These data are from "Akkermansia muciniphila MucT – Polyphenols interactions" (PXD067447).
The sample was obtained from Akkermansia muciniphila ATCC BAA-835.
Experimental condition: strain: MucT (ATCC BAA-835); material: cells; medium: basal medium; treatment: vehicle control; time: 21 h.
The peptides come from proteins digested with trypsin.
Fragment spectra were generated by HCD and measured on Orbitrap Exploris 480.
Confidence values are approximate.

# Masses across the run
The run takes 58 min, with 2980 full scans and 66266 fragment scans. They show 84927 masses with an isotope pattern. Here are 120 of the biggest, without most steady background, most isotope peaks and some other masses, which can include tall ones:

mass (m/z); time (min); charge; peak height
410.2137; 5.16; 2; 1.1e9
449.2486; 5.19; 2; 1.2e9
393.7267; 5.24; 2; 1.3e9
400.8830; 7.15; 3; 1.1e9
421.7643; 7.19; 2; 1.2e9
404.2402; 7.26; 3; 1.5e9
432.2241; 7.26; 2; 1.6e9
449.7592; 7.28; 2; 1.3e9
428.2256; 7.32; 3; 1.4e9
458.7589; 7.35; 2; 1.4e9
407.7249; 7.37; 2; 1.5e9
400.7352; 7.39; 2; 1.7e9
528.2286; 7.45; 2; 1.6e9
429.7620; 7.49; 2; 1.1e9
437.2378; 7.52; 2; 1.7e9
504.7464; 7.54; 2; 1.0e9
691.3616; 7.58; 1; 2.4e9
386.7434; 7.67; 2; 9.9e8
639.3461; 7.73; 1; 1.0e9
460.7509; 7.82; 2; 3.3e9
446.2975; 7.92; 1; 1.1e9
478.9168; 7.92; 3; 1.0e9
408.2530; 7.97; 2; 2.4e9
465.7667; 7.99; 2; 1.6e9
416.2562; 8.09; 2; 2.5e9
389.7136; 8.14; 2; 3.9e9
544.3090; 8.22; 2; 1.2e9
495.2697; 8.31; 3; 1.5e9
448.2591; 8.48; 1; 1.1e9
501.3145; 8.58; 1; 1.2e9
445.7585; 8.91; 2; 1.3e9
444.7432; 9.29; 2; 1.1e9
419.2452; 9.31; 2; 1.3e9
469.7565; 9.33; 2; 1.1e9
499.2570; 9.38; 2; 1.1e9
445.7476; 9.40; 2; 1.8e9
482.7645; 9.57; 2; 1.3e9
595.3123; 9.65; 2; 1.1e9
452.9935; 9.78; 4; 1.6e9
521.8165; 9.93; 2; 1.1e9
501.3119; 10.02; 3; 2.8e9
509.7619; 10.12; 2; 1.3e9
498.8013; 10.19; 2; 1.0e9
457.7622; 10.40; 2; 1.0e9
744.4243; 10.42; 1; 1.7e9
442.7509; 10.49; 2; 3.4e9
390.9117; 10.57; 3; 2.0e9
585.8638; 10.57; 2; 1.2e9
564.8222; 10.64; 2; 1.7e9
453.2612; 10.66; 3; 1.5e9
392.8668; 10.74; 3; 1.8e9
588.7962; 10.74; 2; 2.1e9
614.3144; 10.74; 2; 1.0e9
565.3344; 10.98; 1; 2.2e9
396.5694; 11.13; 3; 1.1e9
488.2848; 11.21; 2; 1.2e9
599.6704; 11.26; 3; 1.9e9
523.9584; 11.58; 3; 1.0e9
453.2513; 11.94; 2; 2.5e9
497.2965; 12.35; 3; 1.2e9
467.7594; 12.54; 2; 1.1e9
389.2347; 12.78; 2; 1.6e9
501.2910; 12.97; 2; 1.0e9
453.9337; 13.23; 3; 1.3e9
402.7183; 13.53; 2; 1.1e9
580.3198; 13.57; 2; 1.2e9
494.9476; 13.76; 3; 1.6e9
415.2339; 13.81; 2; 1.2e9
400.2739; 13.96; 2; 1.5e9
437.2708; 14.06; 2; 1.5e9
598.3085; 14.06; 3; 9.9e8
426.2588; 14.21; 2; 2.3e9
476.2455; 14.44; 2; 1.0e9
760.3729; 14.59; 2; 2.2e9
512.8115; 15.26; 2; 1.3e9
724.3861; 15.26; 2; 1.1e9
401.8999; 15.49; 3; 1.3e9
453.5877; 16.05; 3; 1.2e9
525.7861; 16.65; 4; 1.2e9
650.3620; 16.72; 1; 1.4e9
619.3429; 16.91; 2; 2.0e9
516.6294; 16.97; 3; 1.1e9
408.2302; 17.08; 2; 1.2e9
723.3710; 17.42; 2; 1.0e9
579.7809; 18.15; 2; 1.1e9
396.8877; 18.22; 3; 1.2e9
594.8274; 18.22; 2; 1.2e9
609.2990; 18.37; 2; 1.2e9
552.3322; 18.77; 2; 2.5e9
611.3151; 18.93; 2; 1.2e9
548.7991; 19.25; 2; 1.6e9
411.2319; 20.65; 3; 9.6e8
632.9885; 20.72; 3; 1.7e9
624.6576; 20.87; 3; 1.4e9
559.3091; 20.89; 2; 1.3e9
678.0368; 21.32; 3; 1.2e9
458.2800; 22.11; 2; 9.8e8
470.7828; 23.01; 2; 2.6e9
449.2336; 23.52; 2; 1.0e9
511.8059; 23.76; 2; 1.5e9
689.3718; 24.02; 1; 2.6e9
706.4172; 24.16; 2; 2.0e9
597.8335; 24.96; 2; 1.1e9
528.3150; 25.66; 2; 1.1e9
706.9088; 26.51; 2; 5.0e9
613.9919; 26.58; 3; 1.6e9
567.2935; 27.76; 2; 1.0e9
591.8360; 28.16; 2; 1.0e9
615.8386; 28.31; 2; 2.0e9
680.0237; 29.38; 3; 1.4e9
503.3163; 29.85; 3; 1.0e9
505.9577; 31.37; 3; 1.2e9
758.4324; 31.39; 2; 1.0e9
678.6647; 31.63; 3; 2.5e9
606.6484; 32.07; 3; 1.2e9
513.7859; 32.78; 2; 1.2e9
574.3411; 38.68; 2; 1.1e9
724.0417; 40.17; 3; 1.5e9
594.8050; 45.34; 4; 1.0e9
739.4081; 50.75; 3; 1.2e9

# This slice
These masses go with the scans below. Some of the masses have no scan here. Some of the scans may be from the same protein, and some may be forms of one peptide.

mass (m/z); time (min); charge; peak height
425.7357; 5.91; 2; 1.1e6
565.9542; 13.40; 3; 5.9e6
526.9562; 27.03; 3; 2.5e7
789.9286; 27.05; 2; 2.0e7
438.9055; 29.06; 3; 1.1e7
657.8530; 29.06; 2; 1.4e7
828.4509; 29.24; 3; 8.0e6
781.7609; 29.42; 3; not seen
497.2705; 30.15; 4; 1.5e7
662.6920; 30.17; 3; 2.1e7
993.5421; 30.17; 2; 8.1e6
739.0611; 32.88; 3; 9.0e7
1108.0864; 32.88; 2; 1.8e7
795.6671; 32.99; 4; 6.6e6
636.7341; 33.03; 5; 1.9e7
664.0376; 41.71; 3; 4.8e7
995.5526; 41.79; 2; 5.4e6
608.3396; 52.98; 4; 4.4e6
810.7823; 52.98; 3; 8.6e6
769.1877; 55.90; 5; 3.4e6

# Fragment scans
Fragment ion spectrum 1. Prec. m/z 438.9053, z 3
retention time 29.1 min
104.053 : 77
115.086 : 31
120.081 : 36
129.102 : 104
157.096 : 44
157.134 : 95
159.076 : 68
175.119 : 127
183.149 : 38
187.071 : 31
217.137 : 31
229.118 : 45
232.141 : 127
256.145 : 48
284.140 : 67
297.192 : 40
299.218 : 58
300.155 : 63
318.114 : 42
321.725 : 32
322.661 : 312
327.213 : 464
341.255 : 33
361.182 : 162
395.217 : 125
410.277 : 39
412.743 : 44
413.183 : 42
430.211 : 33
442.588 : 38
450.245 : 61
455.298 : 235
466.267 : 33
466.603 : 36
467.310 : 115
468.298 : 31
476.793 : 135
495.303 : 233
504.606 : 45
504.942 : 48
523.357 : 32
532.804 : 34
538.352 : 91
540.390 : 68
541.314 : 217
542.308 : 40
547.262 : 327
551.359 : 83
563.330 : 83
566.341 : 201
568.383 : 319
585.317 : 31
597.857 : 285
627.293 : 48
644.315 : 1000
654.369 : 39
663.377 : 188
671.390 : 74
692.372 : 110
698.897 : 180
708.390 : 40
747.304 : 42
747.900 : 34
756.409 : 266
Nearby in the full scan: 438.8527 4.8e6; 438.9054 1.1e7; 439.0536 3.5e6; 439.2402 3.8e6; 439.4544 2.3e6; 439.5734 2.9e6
Best hit: KIVNLCPWEGR
Certainty: 0.99
Other candidates: none
Ion assignments: y5 at 644.315, y4 at 547.262, b5 at 568.383, y5++ at 322.661, b4 at 455.298, y3 at 361.182, y1 at 175.119, y2 at 232.141, b5-NH3 at 551.359, b6 at 671.390, a5 at 540.390, y5-NH3 at 627.293, internal-PWE at 413.183, b6-NH3 at 654.369, b3 at 341.255, internal-VNLC at 430.211

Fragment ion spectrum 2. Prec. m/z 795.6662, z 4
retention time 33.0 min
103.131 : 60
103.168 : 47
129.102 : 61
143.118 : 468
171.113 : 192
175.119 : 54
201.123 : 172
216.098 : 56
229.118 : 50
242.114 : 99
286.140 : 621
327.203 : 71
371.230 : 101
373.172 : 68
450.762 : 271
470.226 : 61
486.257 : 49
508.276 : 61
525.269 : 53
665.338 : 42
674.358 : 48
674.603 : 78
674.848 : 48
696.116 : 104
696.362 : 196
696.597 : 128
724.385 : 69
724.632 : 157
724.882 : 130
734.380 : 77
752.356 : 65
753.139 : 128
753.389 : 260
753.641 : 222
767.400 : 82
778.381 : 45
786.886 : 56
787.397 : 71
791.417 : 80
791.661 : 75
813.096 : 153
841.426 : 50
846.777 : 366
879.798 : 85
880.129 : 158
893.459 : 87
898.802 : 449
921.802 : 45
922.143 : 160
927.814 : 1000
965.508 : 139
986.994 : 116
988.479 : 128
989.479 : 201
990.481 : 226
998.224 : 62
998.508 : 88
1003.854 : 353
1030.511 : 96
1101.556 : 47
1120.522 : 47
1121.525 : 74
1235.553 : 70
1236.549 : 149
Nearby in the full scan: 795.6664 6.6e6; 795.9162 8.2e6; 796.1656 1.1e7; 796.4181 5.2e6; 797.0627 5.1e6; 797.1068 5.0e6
Best hit: GIDISGVTHVINYRVPENAEDYVHRIGR
Certainty: 0.99
Other candidates: none
Ion assignments: y24+++ at 927.814, b3 at 286.140, a2 at 143.118, y23+++ at 898.802, y21+++ at 846.777, y26+++ at 1003.854, y7++ at 450.762, y26++++ M+1 at 753.389, y26++++ M+2 at 753.641, b2 at 171.113, internal-IS at 201.123, y22+++ M+1 at 880.129, y25++++ M+1 at 724.632, y20+++ at 813.096, y25+++ at 965.508, y25++++ M+2 at 724.882, y26++++ at 753.139, y8-NH3 at 998.508, y22+++ at 879.798, y19+++ at 767.400, parent-NH3++++ at 791.417, y18+++ at 734.380, parent-NH3++++ M+1 at 791.661, internal-VIN at 327.203, y25++++ at 724.385, internal-DISG at 373.172, y8++ at 508.276, y1 at 175.119, b6-H2O at 525.269, internal-ID at 229.118, b5 at 486.257, y13++ at 778.381, y11++ at 665.338

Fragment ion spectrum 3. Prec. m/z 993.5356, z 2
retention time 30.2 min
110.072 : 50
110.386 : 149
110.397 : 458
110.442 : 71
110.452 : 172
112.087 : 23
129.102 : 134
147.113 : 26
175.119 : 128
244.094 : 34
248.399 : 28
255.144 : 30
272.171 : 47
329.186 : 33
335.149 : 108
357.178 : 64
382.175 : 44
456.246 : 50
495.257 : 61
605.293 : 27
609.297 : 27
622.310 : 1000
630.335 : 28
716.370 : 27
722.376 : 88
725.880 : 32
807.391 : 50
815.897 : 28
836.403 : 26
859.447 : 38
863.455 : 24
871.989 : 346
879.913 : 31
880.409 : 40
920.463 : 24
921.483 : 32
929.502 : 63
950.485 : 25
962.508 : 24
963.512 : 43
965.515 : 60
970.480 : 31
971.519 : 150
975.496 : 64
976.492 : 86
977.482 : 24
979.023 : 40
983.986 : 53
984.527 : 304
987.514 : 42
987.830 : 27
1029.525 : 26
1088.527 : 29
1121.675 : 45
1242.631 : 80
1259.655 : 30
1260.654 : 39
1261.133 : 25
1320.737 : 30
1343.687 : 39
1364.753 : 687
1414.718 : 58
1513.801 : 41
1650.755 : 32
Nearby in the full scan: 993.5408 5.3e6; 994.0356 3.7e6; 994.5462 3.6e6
Best hit: GADIVVATPGRLVDHFYR
Certainty: 0.99
Other candidates: none
Ion assignments: y4 at 622.310, b14 at 1364.753, y15++ at 871.989, parent-H2O++ at 984.527, y1 at 175.119, y10-NH3 at 1242.631, b4 at 357.178, y16++ at 929.502, y12-NH3 at 1414.718, b5 at 456.246, imm H at 110.072, y13-NH3 at 1513.801, y11-NH3 at 1343.687, y10 M+1 at 1260.654, b3 at 244.094, y10 at 1259.655, y10++ at 630.335, y12++ at 716.370, y6 at 836.403, b10-H2O at 863.455, imm R-NH3 at 112.087

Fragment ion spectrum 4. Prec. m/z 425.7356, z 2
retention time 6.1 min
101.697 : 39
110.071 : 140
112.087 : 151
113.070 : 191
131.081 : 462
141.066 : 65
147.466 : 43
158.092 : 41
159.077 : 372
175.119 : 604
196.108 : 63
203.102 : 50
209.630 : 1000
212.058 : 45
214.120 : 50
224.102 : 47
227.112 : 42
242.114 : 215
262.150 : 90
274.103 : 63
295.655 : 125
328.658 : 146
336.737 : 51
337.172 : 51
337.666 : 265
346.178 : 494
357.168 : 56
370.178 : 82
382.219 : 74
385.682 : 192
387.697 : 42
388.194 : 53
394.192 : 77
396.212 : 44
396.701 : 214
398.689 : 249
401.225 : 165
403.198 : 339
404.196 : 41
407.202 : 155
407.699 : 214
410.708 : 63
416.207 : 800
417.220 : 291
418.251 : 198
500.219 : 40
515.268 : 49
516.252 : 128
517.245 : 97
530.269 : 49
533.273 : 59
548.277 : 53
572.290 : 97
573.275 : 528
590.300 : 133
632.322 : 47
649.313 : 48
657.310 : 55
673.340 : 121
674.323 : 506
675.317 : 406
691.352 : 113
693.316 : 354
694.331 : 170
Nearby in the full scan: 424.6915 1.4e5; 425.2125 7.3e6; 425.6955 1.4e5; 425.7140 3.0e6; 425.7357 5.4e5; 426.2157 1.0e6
Best hit: unassigned

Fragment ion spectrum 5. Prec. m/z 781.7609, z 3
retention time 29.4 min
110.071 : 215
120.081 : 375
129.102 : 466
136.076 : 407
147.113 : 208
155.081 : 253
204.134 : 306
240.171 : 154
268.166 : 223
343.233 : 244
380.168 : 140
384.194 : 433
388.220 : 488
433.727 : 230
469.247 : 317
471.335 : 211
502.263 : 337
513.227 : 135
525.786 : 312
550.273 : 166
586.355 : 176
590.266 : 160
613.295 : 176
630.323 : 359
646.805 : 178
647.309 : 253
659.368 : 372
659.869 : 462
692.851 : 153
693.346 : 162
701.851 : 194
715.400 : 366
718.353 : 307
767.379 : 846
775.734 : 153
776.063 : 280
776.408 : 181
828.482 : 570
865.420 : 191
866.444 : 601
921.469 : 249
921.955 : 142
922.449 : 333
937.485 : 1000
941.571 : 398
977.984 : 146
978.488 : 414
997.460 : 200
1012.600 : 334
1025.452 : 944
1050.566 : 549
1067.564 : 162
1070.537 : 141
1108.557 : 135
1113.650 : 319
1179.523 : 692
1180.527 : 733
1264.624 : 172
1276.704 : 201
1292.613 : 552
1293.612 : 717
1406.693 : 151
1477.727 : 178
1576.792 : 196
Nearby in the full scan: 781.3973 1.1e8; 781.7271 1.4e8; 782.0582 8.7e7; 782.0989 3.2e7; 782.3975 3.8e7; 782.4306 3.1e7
Best hit: KKLDGFNYTYTALLEDKPVK
Certainty: 0.99
Other candidates: none
Ion assignments: y7 at 828.482, b2++ at 129.102, y17-H2O++ at 978.488, imm Y at 136.076, y8 at 941.571, imm F at 120.081, y6 at 715.400, y9 at 1012.600, y10 at 1113.650, y16-NH3++ at 921.469, y3 at 343.233, y4 at 471.335, y1 at 147.113, y11 at 1276.704, b12++ at 701.851, y5 at 586.355, b12-NH3++ at 693.346, b9 at 1067.564, b2-NH3 at 240.171, b12-H2O++ at 692.851
Apparently also in the isolation window: RVFEEGFGCPGLIAVHQNPSGK (3+), giving y2 at 204.134, y4 at 388.220, y5 at 502.263, y6 at 630.323, b6 at 718.353, y7 at 767.379, b7 at 865.420, y8 at 866.444, y9 at 937.485, b9 at 1025.452, y10 at 1050.566, b11 at 1179.523, b12 at 1292.613

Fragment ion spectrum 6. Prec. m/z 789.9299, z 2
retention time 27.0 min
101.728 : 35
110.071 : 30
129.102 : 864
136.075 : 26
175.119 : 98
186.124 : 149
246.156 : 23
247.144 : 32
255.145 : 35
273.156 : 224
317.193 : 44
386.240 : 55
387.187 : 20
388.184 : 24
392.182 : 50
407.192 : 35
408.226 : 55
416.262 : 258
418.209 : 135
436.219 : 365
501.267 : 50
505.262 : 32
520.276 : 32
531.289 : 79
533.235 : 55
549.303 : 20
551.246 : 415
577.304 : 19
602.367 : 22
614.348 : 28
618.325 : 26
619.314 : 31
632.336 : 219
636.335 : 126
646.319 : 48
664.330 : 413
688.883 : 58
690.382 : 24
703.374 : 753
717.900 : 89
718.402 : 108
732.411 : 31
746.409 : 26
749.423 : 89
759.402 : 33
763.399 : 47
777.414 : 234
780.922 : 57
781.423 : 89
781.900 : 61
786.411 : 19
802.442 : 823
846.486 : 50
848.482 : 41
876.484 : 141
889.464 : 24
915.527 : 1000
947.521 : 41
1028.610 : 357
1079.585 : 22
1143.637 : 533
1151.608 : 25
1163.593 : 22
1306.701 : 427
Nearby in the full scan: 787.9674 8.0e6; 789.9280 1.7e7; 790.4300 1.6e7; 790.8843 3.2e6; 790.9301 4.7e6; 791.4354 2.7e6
Best hit: SGKYDILVATDVAAR
Certainty: 0.99
Other candidates: none
Ion assignments: y9 at 915.527, y8 at 802.442, y7 at 703.374, y11 at 1143.637, y12 at 1306.701, b5 at 551.246, b6 at 664.330, b4 at 436.219, y10 at 1028.610, y4 at 416.262, b7 at 777.414, b3 at 273.156, y6 at 632.336, internal-GK at 186.124, b8 at 876.484, b4-H2O at 418.209, a6 at 636.335, y13++ M+1 at 718.402, y1 at 175.119, a7 at 749.423, parent-H2O++ M+1 at 781.423, y13++ at 717.900, y5 at 531.289, parent-H2O++ at 780.922, b5-H2O at 533.235, a4 at 408.226, internal-YDI at 392.182, b6-H2O at 646.319, y3 at 317.193, b9 at 947.521, b3-H2O at 255.145, internal-KYD at 407.192, b7-H2O at 759.402, internal-KYDI at 520.276, imm Y at 136.075, y14++ at 746.409, y2 at 246.156, b11 at 1163.593, internal-VATD at 387.187

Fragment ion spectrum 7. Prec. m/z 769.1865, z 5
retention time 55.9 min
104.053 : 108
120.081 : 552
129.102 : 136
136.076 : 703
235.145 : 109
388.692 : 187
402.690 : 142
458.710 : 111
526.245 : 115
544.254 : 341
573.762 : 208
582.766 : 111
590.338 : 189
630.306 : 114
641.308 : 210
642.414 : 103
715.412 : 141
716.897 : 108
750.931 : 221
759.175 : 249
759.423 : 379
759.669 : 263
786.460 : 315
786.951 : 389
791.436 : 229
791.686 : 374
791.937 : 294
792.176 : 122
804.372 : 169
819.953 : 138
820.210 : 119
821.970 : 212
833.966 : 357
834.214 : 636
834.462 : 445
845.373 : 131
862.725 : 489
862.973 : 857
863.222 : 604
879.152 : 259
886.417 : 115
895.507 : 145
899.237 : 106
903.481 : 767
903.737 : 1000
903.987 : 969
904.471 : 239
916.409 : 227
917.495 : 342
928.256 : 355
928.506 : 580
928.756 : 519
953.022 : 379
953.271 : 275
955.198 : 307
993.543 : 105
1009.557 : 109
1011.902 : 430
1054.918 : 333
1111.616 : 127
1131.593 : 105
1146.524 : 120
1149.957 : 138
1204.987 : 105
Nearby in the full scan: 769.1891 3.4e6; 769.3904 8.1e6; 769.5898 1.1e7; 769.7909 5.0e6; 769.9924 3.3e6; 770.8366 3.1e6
Best hit: TGRAEASGDAFTIMTADELDFAAAVENFIGKPIERK
Certainty: 0.90
Other candidates: none
Ion assignments: imm F at 120.081, y17++ at 953.022, y14++ at 786.460, b10 at 916.409, y13++ at 750.931, y15++ at 821.970, b12-H2O++ at 573.762, y16++ at 895.507, y12++ at 715.412, y1-H2O at 129.102, b9 at 845.373, b12-H2O at 1146.524, b13-H2O++ at 630.306, b12++ at 582.766, b10++ at 458.710, y18++ at 1009.557, imm M at 104.053, y20++ at 1131.593

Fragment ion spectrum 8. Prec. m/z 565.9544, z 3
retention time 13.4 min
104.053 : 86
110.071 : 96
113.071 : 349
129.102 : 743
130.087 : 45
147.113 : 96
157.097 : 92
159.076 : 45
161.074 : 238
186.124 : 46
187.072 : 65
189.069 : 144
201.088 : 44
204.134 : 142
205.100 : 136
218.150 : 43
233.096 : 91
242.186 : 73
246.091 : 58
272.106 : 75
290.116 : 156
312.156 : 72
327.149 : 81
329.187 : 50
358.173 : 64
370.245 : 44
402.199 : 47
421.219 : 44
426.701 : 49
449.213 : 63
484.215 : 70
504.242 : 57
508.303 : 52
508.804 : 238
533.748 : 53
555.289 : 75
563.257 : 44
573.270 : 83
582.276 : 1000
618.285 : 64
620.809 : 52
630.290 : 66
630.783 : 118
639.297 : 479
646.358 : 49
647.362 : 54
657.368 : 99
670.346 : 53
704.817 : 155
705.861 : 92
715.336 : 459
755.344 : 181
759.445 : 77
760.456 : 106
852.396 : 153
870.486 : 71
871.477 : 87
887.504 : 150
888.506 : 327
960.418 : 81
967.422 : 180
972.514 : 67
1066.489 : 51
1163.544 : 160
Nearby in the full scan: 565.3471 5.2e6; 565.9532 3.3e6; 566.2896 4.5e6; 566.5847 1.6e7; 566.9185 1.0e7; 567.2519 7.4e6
Best hit: GEVAVMHSDIPQKER
Certainty: 0.90
Other candidates: none
Ion assignments: y5 at 657.368, imm H at 110.071, y12++ at 705.861, imm M at 104.053, y9++ at 555.289, y8 at 972.514, b2 at 187.072, y11++ at 670.346, y10++ at 620.809, y5++ at 329.187, a2 at 159.076
Apparently also in the isolation window: GMTMNPVDHPNGGGEGK (3+), giving y1 at 147.113, b2 at 189.069, y2 at 204.134, b3 at 290.116, y6 at 504.242, y7 at 618.285, y8 at 715.336, y9 at 852.396, y10 at 967.422, y11 at 1066.489, y12 at 1163.544

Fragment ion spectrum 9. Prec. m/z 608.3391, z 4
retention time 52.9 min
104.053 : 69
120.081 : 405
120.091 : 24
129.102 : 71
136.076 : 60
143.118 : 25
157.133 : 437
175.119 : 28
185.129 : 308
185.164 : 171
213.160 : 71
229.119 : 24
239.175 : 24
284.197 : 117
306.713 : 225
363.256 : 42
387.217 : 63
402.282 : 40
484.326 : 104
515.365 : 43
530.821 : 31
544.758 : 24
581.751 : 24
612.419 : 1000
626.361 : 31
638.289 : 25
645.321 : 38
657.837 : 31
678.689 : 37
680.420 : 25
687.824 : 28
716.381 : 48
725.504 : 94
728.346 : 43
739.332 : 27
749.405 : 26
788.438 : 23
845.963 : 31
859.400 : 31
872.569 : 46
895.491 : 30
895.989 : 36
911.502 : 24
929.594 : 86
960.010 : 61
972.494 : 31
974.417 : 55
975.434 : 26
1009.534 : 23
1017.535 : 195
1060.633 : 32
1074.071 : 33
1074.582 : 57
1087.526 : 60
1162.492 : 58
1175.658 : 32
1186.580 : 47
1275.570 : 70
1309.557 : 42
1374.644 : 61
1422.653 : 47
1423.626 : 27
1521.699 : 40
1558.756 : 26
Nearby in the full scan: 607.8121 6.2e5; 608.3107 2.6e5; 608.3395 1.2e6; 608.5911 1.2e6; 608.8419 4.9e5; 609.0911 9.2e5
Best hit: ALVLDEVDRMLDMGFLPIVRK
Certainty: 0.99
Other candidates: none
Ion assignments: y5 at 612.419, a2 at 157.133, imm F at 120.081, b2 at 185.129, y5++ at 306.713, y17++ at 1017.535, internal-LV-CO at 185.164, b3 at 284.197, y6 at 725.504, y8 at 929.594, y1-H2O at 129.102, internal-LV at 213.160, imm M at 104.053, y16++ at 960.010, y18++ M+1 at 1074.582, y18+++ at 716.381, y7 at 872.569, y4 at 515.365, y6++ at 363.256, y3 at 402.282, y17+++ at 678.689, y15++ M+1 at 895.989, y18++ at 1074.071, y10 at 1175.658, y9 at 1060.633, y14++ at 845.963, y9++ at 530.821, y15++ at 895.491, b14 at 1558.756, y19+++ at 749.405, internal-LD at 229.119, y13++ at 788.438

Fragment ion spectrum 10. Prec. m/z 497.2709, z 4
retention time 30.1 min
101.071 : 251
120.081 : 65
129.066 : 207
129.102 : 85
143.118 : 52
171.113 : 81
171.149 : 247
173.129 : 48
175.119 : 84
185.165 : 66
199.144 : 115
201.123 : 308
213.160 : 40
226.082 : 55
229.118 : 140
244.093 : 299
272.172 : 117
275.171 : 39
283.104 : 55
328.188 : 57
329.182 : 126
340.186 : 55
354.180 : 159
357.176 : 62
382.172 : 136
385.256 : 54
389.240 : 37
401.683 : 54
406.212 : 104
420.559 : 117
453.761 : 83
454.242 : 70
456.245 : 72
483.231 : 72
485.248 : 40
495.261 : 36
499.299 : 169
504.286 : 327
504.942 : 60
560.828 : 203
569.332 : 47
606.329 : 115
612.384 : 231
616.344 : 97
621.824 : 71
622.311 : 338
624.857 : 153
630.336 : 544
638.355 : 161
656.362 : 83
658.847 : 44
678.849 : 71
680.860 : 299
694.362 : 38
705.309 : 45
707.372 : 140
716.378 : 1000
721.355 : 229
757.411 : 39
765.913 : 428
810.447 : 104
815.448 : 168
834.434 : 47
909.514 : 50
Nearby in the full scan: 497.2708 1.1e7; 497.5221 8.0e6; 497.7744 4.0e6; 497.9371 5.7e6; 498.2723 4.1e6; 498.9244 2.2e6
The same neutral mass as scan 3, at another charge and at about the same time. Recurring here: scan 3's b3, b4, b5, y1, y4, y10++ and y12++.
Best hit: GADIVVATPGRLVDHFYR
Certainty: 0.99
Other candidates: none
Ion assignments: y12++ at 716.378, y10++ at 630.336, y13++ at 765.913, y4 at 622.311, internal-DI-CO at 201.123, y11++ at 680.860, b3 at 244.093, a2 at 101.071, internal-VV-CO at 171.149, b2 at 129.066, y14++ at 815.448, internal-DI at 229.118, y12-H2O++ at 707.372, a4 at 329.182, y10+++ at 420.559, internal-VV at 199.144, y1 at 175.119, internal-VA at 171.113, b5 at 456.245, y10-NH3++ at 621.824, y11+++ at 454.242, internal-IV-CO at 185.165, imm F at 120.081, b4 at 357.176, internal-DIV at 328.188, b3-H2O at 226.082, internal-VA-CO at 143.118, internal-IV at 213.160, y3 at 485.248

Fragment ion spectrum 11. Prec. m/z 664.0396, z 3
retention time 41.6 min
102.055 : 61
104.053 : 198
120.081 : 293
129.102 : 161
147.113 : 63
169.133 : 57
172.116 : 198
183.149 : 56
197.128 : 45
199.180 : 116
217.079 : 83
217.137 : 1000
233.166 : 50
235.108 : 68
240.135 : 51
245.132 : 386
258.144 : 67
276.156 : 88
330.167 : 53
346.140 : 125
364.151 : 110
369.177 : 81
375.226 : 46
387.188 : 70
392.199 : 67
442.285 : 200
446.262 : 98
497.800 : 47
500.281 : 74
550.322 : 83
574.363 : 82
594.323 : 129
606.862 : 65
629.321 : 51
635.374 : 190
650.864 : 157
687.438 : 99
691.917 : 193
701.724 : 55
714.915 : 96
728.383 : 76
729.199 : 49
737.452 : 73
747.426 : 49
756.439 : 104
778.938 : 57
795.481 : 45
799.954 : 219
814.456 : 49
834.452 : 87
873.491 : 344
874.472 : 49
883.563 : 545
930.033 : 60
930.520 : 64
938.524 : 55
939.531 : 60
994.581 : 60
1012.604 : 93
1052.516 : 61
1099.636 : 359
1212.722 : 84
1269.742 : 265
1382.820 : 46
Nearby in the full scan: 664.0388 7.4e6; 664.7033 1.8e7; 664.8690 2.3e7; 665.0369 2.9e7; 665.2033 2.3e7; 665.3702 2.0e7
Best hit: MLFSELGLSEPVLKAVEK
Certainty: 0.99
Other candidates: none
Ion assignments: a2 at 217.137, y8 at 883.563, b2 at 245.132, y10 at 1099.636, y16++ at 873.491, imm F at 120.081, y12 at 1269.742, y15++ at 799.954, y8++ at 442.285, imm M at 104.053, y13++ at 691.917, y12++ at 635.374, y1-H2O at 129.102, internal-FSE-H2O at 346.140, internal-FSE at 364.151, y14++ at 756.439, y6 at 687.438, y4 at 446.262, y9 at 1012.604, y2 at 276.156, y11 at 1212.722, y10++ at 550.322, internal-SELG at 387.188, internal-FS at 235.108, b3 at 392.199, y2-H2O at 258.144, y11++ at 606.862, y1 at 147.113, imm E at 102.055, y17++ at 930.033, internal-PV-CO at 169.133, internal-SEL at 330.167, y14-H2O++ at 747.426, y9-H2O++ at 497.800, y3 at 375.226, y13 at 1382.820, internal-PV at 197.128

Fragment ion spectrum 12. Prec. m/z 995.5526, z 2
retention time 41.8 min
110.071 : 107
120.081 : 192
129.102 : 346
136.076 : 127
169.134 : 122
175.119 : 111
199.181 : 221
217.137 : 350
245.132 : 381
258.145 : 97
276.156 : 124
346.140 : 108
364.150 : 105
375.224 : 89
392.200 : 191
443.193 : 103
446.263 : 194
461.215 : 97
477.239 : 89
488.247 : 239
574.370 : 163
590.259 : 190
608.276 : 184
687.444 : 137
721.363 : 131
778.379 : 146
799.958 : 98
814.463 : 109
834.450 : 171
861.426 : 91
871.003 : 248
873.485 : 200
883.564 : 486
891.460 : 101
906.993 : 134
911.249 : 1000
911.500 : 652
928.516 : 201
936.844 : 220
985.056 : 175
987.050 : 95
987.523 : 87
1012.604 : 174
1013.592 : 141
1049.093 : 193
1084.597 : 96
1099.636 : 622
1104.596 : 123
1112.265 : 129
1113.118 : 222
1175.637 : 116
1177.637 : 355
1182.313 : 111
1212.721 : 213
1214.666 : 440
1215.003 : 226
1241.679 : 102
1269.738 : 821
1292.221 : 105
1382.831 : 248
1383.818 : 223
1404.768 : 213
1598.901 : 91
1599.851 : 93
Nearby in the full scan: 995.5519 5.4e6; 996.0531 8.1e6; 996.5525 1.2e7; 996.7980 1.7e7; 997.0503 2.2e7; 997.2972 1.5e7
The same neutral mass as scan 11, at another charge and at about the same time. The peaks in common include that scan's y8, y9, y10, y11, y12, y13, y15++ and y16++.
Best hit: MLFSELGLSEPVLKAVEK
Certainty: 0.99
Other candidates: none
Ion assignments: y12 at 1269.738, y10 at 1099.636, y8 at 883.564, b2 at 245.132, a2 at 217.137, y1-H2O at 129.102, y13 at 1382.831, y11 at 1212.721, y16++ at 873.485, y4 at 446.263, imm F at 120.081, b3 at 392.200, b5-H2O at 590.259, b5 at 608.276, y9 at 1012.604, b7 at 778.379, y6 at 687.444, b6 at 721.363, y2 at 276.156, internal-FSE-H2O at 346.140, internal-FSE at 364.150, b8 at 891.460, y15++ at 799.958, y2-H2O at 258.145, b4-H2O at 461.215, parent-NH3++ at 987.050, y15 at 1598.901, y3 at 375.224

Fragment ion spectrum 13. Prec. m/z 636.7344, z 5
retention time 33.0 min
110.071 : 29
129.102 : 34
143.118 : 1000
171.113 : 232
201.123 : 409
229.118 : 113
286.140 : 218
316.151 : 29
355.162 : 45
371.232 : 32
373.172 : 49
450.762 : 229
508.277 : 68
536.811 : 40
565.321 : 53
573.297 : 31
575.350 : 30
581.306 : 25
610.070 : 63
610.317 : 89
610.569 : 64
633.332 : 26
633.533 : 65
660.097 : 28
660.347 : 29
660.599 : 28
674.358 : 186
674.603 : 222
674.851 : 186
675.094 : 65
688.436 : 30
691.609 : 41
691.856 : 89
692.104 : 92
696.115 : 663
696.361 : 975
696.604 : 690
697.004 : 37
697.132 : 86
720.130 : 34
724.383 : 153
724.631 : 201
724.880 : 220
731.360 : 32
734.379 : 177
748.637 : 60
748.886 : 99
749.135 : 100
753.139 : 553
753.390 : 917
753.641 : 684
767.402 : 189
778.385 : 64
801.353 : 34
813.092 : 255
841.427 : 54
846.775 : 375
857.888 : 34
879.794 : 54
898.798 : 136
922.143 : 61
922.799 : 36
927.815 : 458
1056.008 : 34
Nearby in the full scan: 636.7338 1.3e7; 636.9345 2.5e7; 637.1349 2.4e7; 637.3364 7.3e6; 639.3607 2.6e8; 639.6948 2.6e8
Same neutral mass as scan 2, at another charge and at about the same time. Shared peaks include scan 2's y13++, y18+++, y19+++, y20+++, y21+++, y22+++, y23+++ and y24+++.
Best hit: GIDISGVTHVINYRVPENAEDYVHRIGR
Certainty: 0.90
Other candidates: none
Ion assignments: a2 at 143.118, y24+++ at 927.815, y21+++ at 846.775, y20+++ at 813.092, b2 at 171.113, y7++ at 450.762, b3 at 286.140, y19+++ at 767.402, y18+++ at 734.379, y23+++ at 898.798, y8++ at 508.277, parent-NH3^5 M+1 at 633.533, y13++ at 778.385, y22+++ at 879.794, internal-DISG at 373.172, internal-DIS at 316.151, imm H at 110.071, parent-NH3^5 at 633.332

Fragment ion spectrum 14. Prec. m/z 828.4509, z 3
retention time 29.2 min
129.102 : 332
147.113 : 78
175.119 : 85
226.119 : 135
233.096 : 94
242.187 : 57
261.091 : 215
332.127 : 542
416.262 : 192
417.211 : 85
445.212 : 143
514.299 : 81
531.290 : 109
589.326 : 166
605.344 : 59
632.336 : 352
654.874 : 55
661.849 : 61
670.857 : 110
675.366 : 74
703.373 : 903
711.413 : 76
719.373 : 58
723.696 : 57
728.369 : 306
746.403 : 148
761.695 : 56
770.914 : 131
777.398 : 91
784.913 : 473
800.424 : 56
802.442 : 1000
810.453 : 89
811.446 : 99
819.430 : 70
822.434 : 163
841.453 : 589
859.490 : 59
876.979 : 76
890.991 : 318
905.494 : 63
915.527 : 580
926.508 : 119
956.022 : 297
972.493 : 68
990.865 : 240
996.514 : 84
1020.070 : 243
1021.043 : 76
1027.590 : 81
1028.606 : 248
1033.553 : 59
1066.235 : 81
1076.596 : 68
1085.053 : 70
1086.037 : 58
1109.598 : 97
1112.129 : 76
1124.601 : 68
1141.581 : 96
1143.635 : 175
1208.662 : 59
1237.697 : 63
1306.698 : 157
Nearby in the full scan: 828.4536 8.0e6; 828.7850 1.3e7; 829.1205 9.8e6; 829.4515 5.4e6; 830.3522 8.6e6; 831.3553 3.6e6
Relative to scan 6, the neutral mass is about 904.49 Da heavier. Shared peaks include that scan's y5, y6, y7, y8, y9, y10, y11 and y12.
Best hit: MEALKGFKSGKYDILVATDVAAR
Certainty: 0.99
Other candidates: none
Ion assignments: y8 at 802.442, y7 at 703.373, b15++ at 841.453, y9 at 915.527, b3 at 332.127, b14++ at 784.913, y6 at 632.336, b16++ at 890.991, b13++ at 728.369, y18++ at 956.022, y10 at 1028.606, y19++ at 1020.070, b2 at 261.091, y4 at 416.262, y11 at 1143.635, b11++ at 589.326, y12 at 1306.698, b4 at 445.212, b17++ at 926.508, b12++ at 670.857, y5 at 531.290, a2 at 233.096, b7 at 777.398, y1 at 175.119, y21++ at 1112.129, b8 at 905.494, b12-H2O++ at 661.849, internal-LK at 242.187

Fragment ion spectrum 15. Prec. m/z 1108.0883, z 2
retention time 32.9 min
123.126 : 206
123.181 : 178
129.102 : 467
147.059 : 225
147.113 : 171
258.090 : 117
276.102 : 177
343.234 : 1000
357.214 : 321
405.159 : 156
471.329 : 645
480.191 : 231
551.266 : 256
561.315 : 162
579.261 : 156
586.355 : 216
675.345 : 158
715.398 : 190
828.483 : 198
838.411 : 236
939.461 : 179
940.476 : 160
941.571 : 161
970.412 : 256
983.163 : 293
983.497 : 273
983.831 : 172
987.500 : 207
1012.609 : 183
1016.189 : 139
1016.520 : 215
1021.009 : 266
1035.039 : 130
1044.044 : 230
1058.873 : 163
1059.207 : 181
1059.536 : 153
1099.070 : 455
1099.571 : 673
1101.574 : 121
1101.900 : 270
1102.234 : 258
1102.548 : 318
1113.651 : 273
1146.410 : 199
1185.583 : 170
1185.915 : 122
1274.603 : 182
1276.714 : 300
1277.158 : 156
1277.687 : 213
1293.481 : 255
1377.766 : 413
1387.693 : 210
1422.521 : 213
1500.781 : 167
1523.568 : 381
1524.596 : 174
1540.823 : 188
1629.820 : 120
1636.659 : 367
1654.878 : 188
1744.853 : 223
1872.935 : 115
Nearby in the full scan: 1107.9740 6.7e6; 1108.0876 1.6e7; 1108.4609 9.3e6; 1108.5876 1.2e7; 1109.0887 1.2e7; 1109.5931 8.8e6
Against scan 5, this peptide measures about 128.10 Da lighter. Recurring here: scan 5's y4, y5, y6, y7, y8, y9, y10 and y11. Moved by the same mass: that scan's b9 to 939.461 (b8 here).
Best hit: KLDGFNYTYTALLEDKPVK
Certainty: 0.99
Other candidates: none
Ion assignments: y3 at 343.234, parent-NH3++ at 1099.571, y4 at 471.329, y1-H2O at 129.102, parent-H2O++ at 1099.070, y12 at 1377.766, b3 at 357.214, y11 at 1276.714, y10 at 1113.651, b7 at 838.411, y18++ at 1044.044, b15 at 1744.853, y5 at 586.355, b12 at 1387.693, y17++ at 987.500, y7 at 828.483, y6 at 715.398, y14 at 1654.878, y13 at 1540.823, y9 at 1012.609, b11 at 1274.603, b8 at 939.461, y1 at 147.113, b13 at 1500.781, y8 at 941.571, b6 at 675.345, b18++ at 1035.039, b14 at 1629.820, b16 at 1872.935

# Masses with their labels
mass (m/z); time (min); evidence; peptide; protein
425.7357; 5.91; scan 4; no label; -
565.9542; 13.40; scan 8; GEVAVMHSDIPQKER; DEAD/DEAH box helicase domain protein (B2UP64)
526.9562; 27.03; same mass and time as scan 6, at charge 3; SGKYDILVATDVAAR; DEAD/DEAH box helicase domain protein (B2UP64)
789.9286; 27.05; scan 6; SGKYDILVATDVAAR; DEAD/DEAH box helicase domain protein (B2UP64)
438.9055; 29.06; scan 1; KIVNLCPWEGR; DEAD/DEAH box helicase domain protein (B2UP64)
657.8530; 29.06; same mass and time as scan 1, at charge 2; KIVNLCPWEGR; DEAD/DEAH box helicase domain protein (B2UP64)
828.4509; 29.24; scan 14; MEALKGFKSGKYDILVATDVAAR; DEAD/DEAH box helicase domain protein (B2UP64)
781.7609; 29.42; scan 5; KKLDGFNYTYTALLEDKPVK; DEAD/DEAH box helicase domain protein (B2UP64)
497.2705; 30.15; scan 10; GADIVVATPGRLVDHFYR; DEAD/DEAH box helicase domain protein (B2UP64)
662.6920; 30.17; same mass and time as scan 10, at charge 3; GADIVVATPGRLVDHFYR; DEAD/DEAH box helicase domain protein (B2UP64)
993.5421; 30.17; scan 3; GADIVVATPGRLVDHFYR; DEAD/DEAH box helicase domain protein (B2UP64)
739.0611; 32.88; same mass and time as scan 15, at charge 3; KLDGFNYTYTALLEDKPVK; DEAD/DEAH box helicase domain protein (B2UP64)
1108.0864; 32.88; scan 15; KLDGFNYTYTALLEDKPVK; DEAD/DEAH box helicase domain protein (B2UP64)
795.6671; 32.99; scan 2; GIDISGVTHVINYRVPENAEDYVHRIGR; DEAD/DEAH box helicase domain protein (B2UP64)
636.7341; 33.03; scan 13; GIDISGVTHVINYRVPENAEDYVHRIGR; DEAD/DEAH box helicase domain protein (B2UP64)
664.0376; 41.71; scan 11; MLFSELGLSEPVLKAVEK; DEAD/DEAH box helicase domain protein (B2UP64)
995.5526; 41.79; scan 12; MLFSELGLSEPVLKAVEK; DEAD/DEAH box helicase domain protein (B2UP64)
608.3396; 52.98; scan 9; ALVLDEVDRMLDMGFLPIVRK; DEAD/DEAH box helicase domain protein (B2UP64)
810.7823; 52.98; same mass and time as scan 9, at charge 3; ALVLDEVDRMLDMGFLPIVRK; DEAD/DEAH box helicase domain protein (B2UP64)
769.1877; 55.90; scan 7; TGRAEASGDAFTIMTADELDFAAAVENFIGKPIERK; DEAD/DEAH box helicase domain protein (B2UP64)

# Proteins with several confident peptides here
- Scans 1, 2, 3, 5, 6, 7, 8, 9, 10, 11, 12, 13, 14 and 15: 11 peptides of DEAD/DEAH box helicase domain protein (Amuc_2025, B2UP64). These scans cover residues 1-18, 118-135, 145-175 and 265-385 of its 400 residues.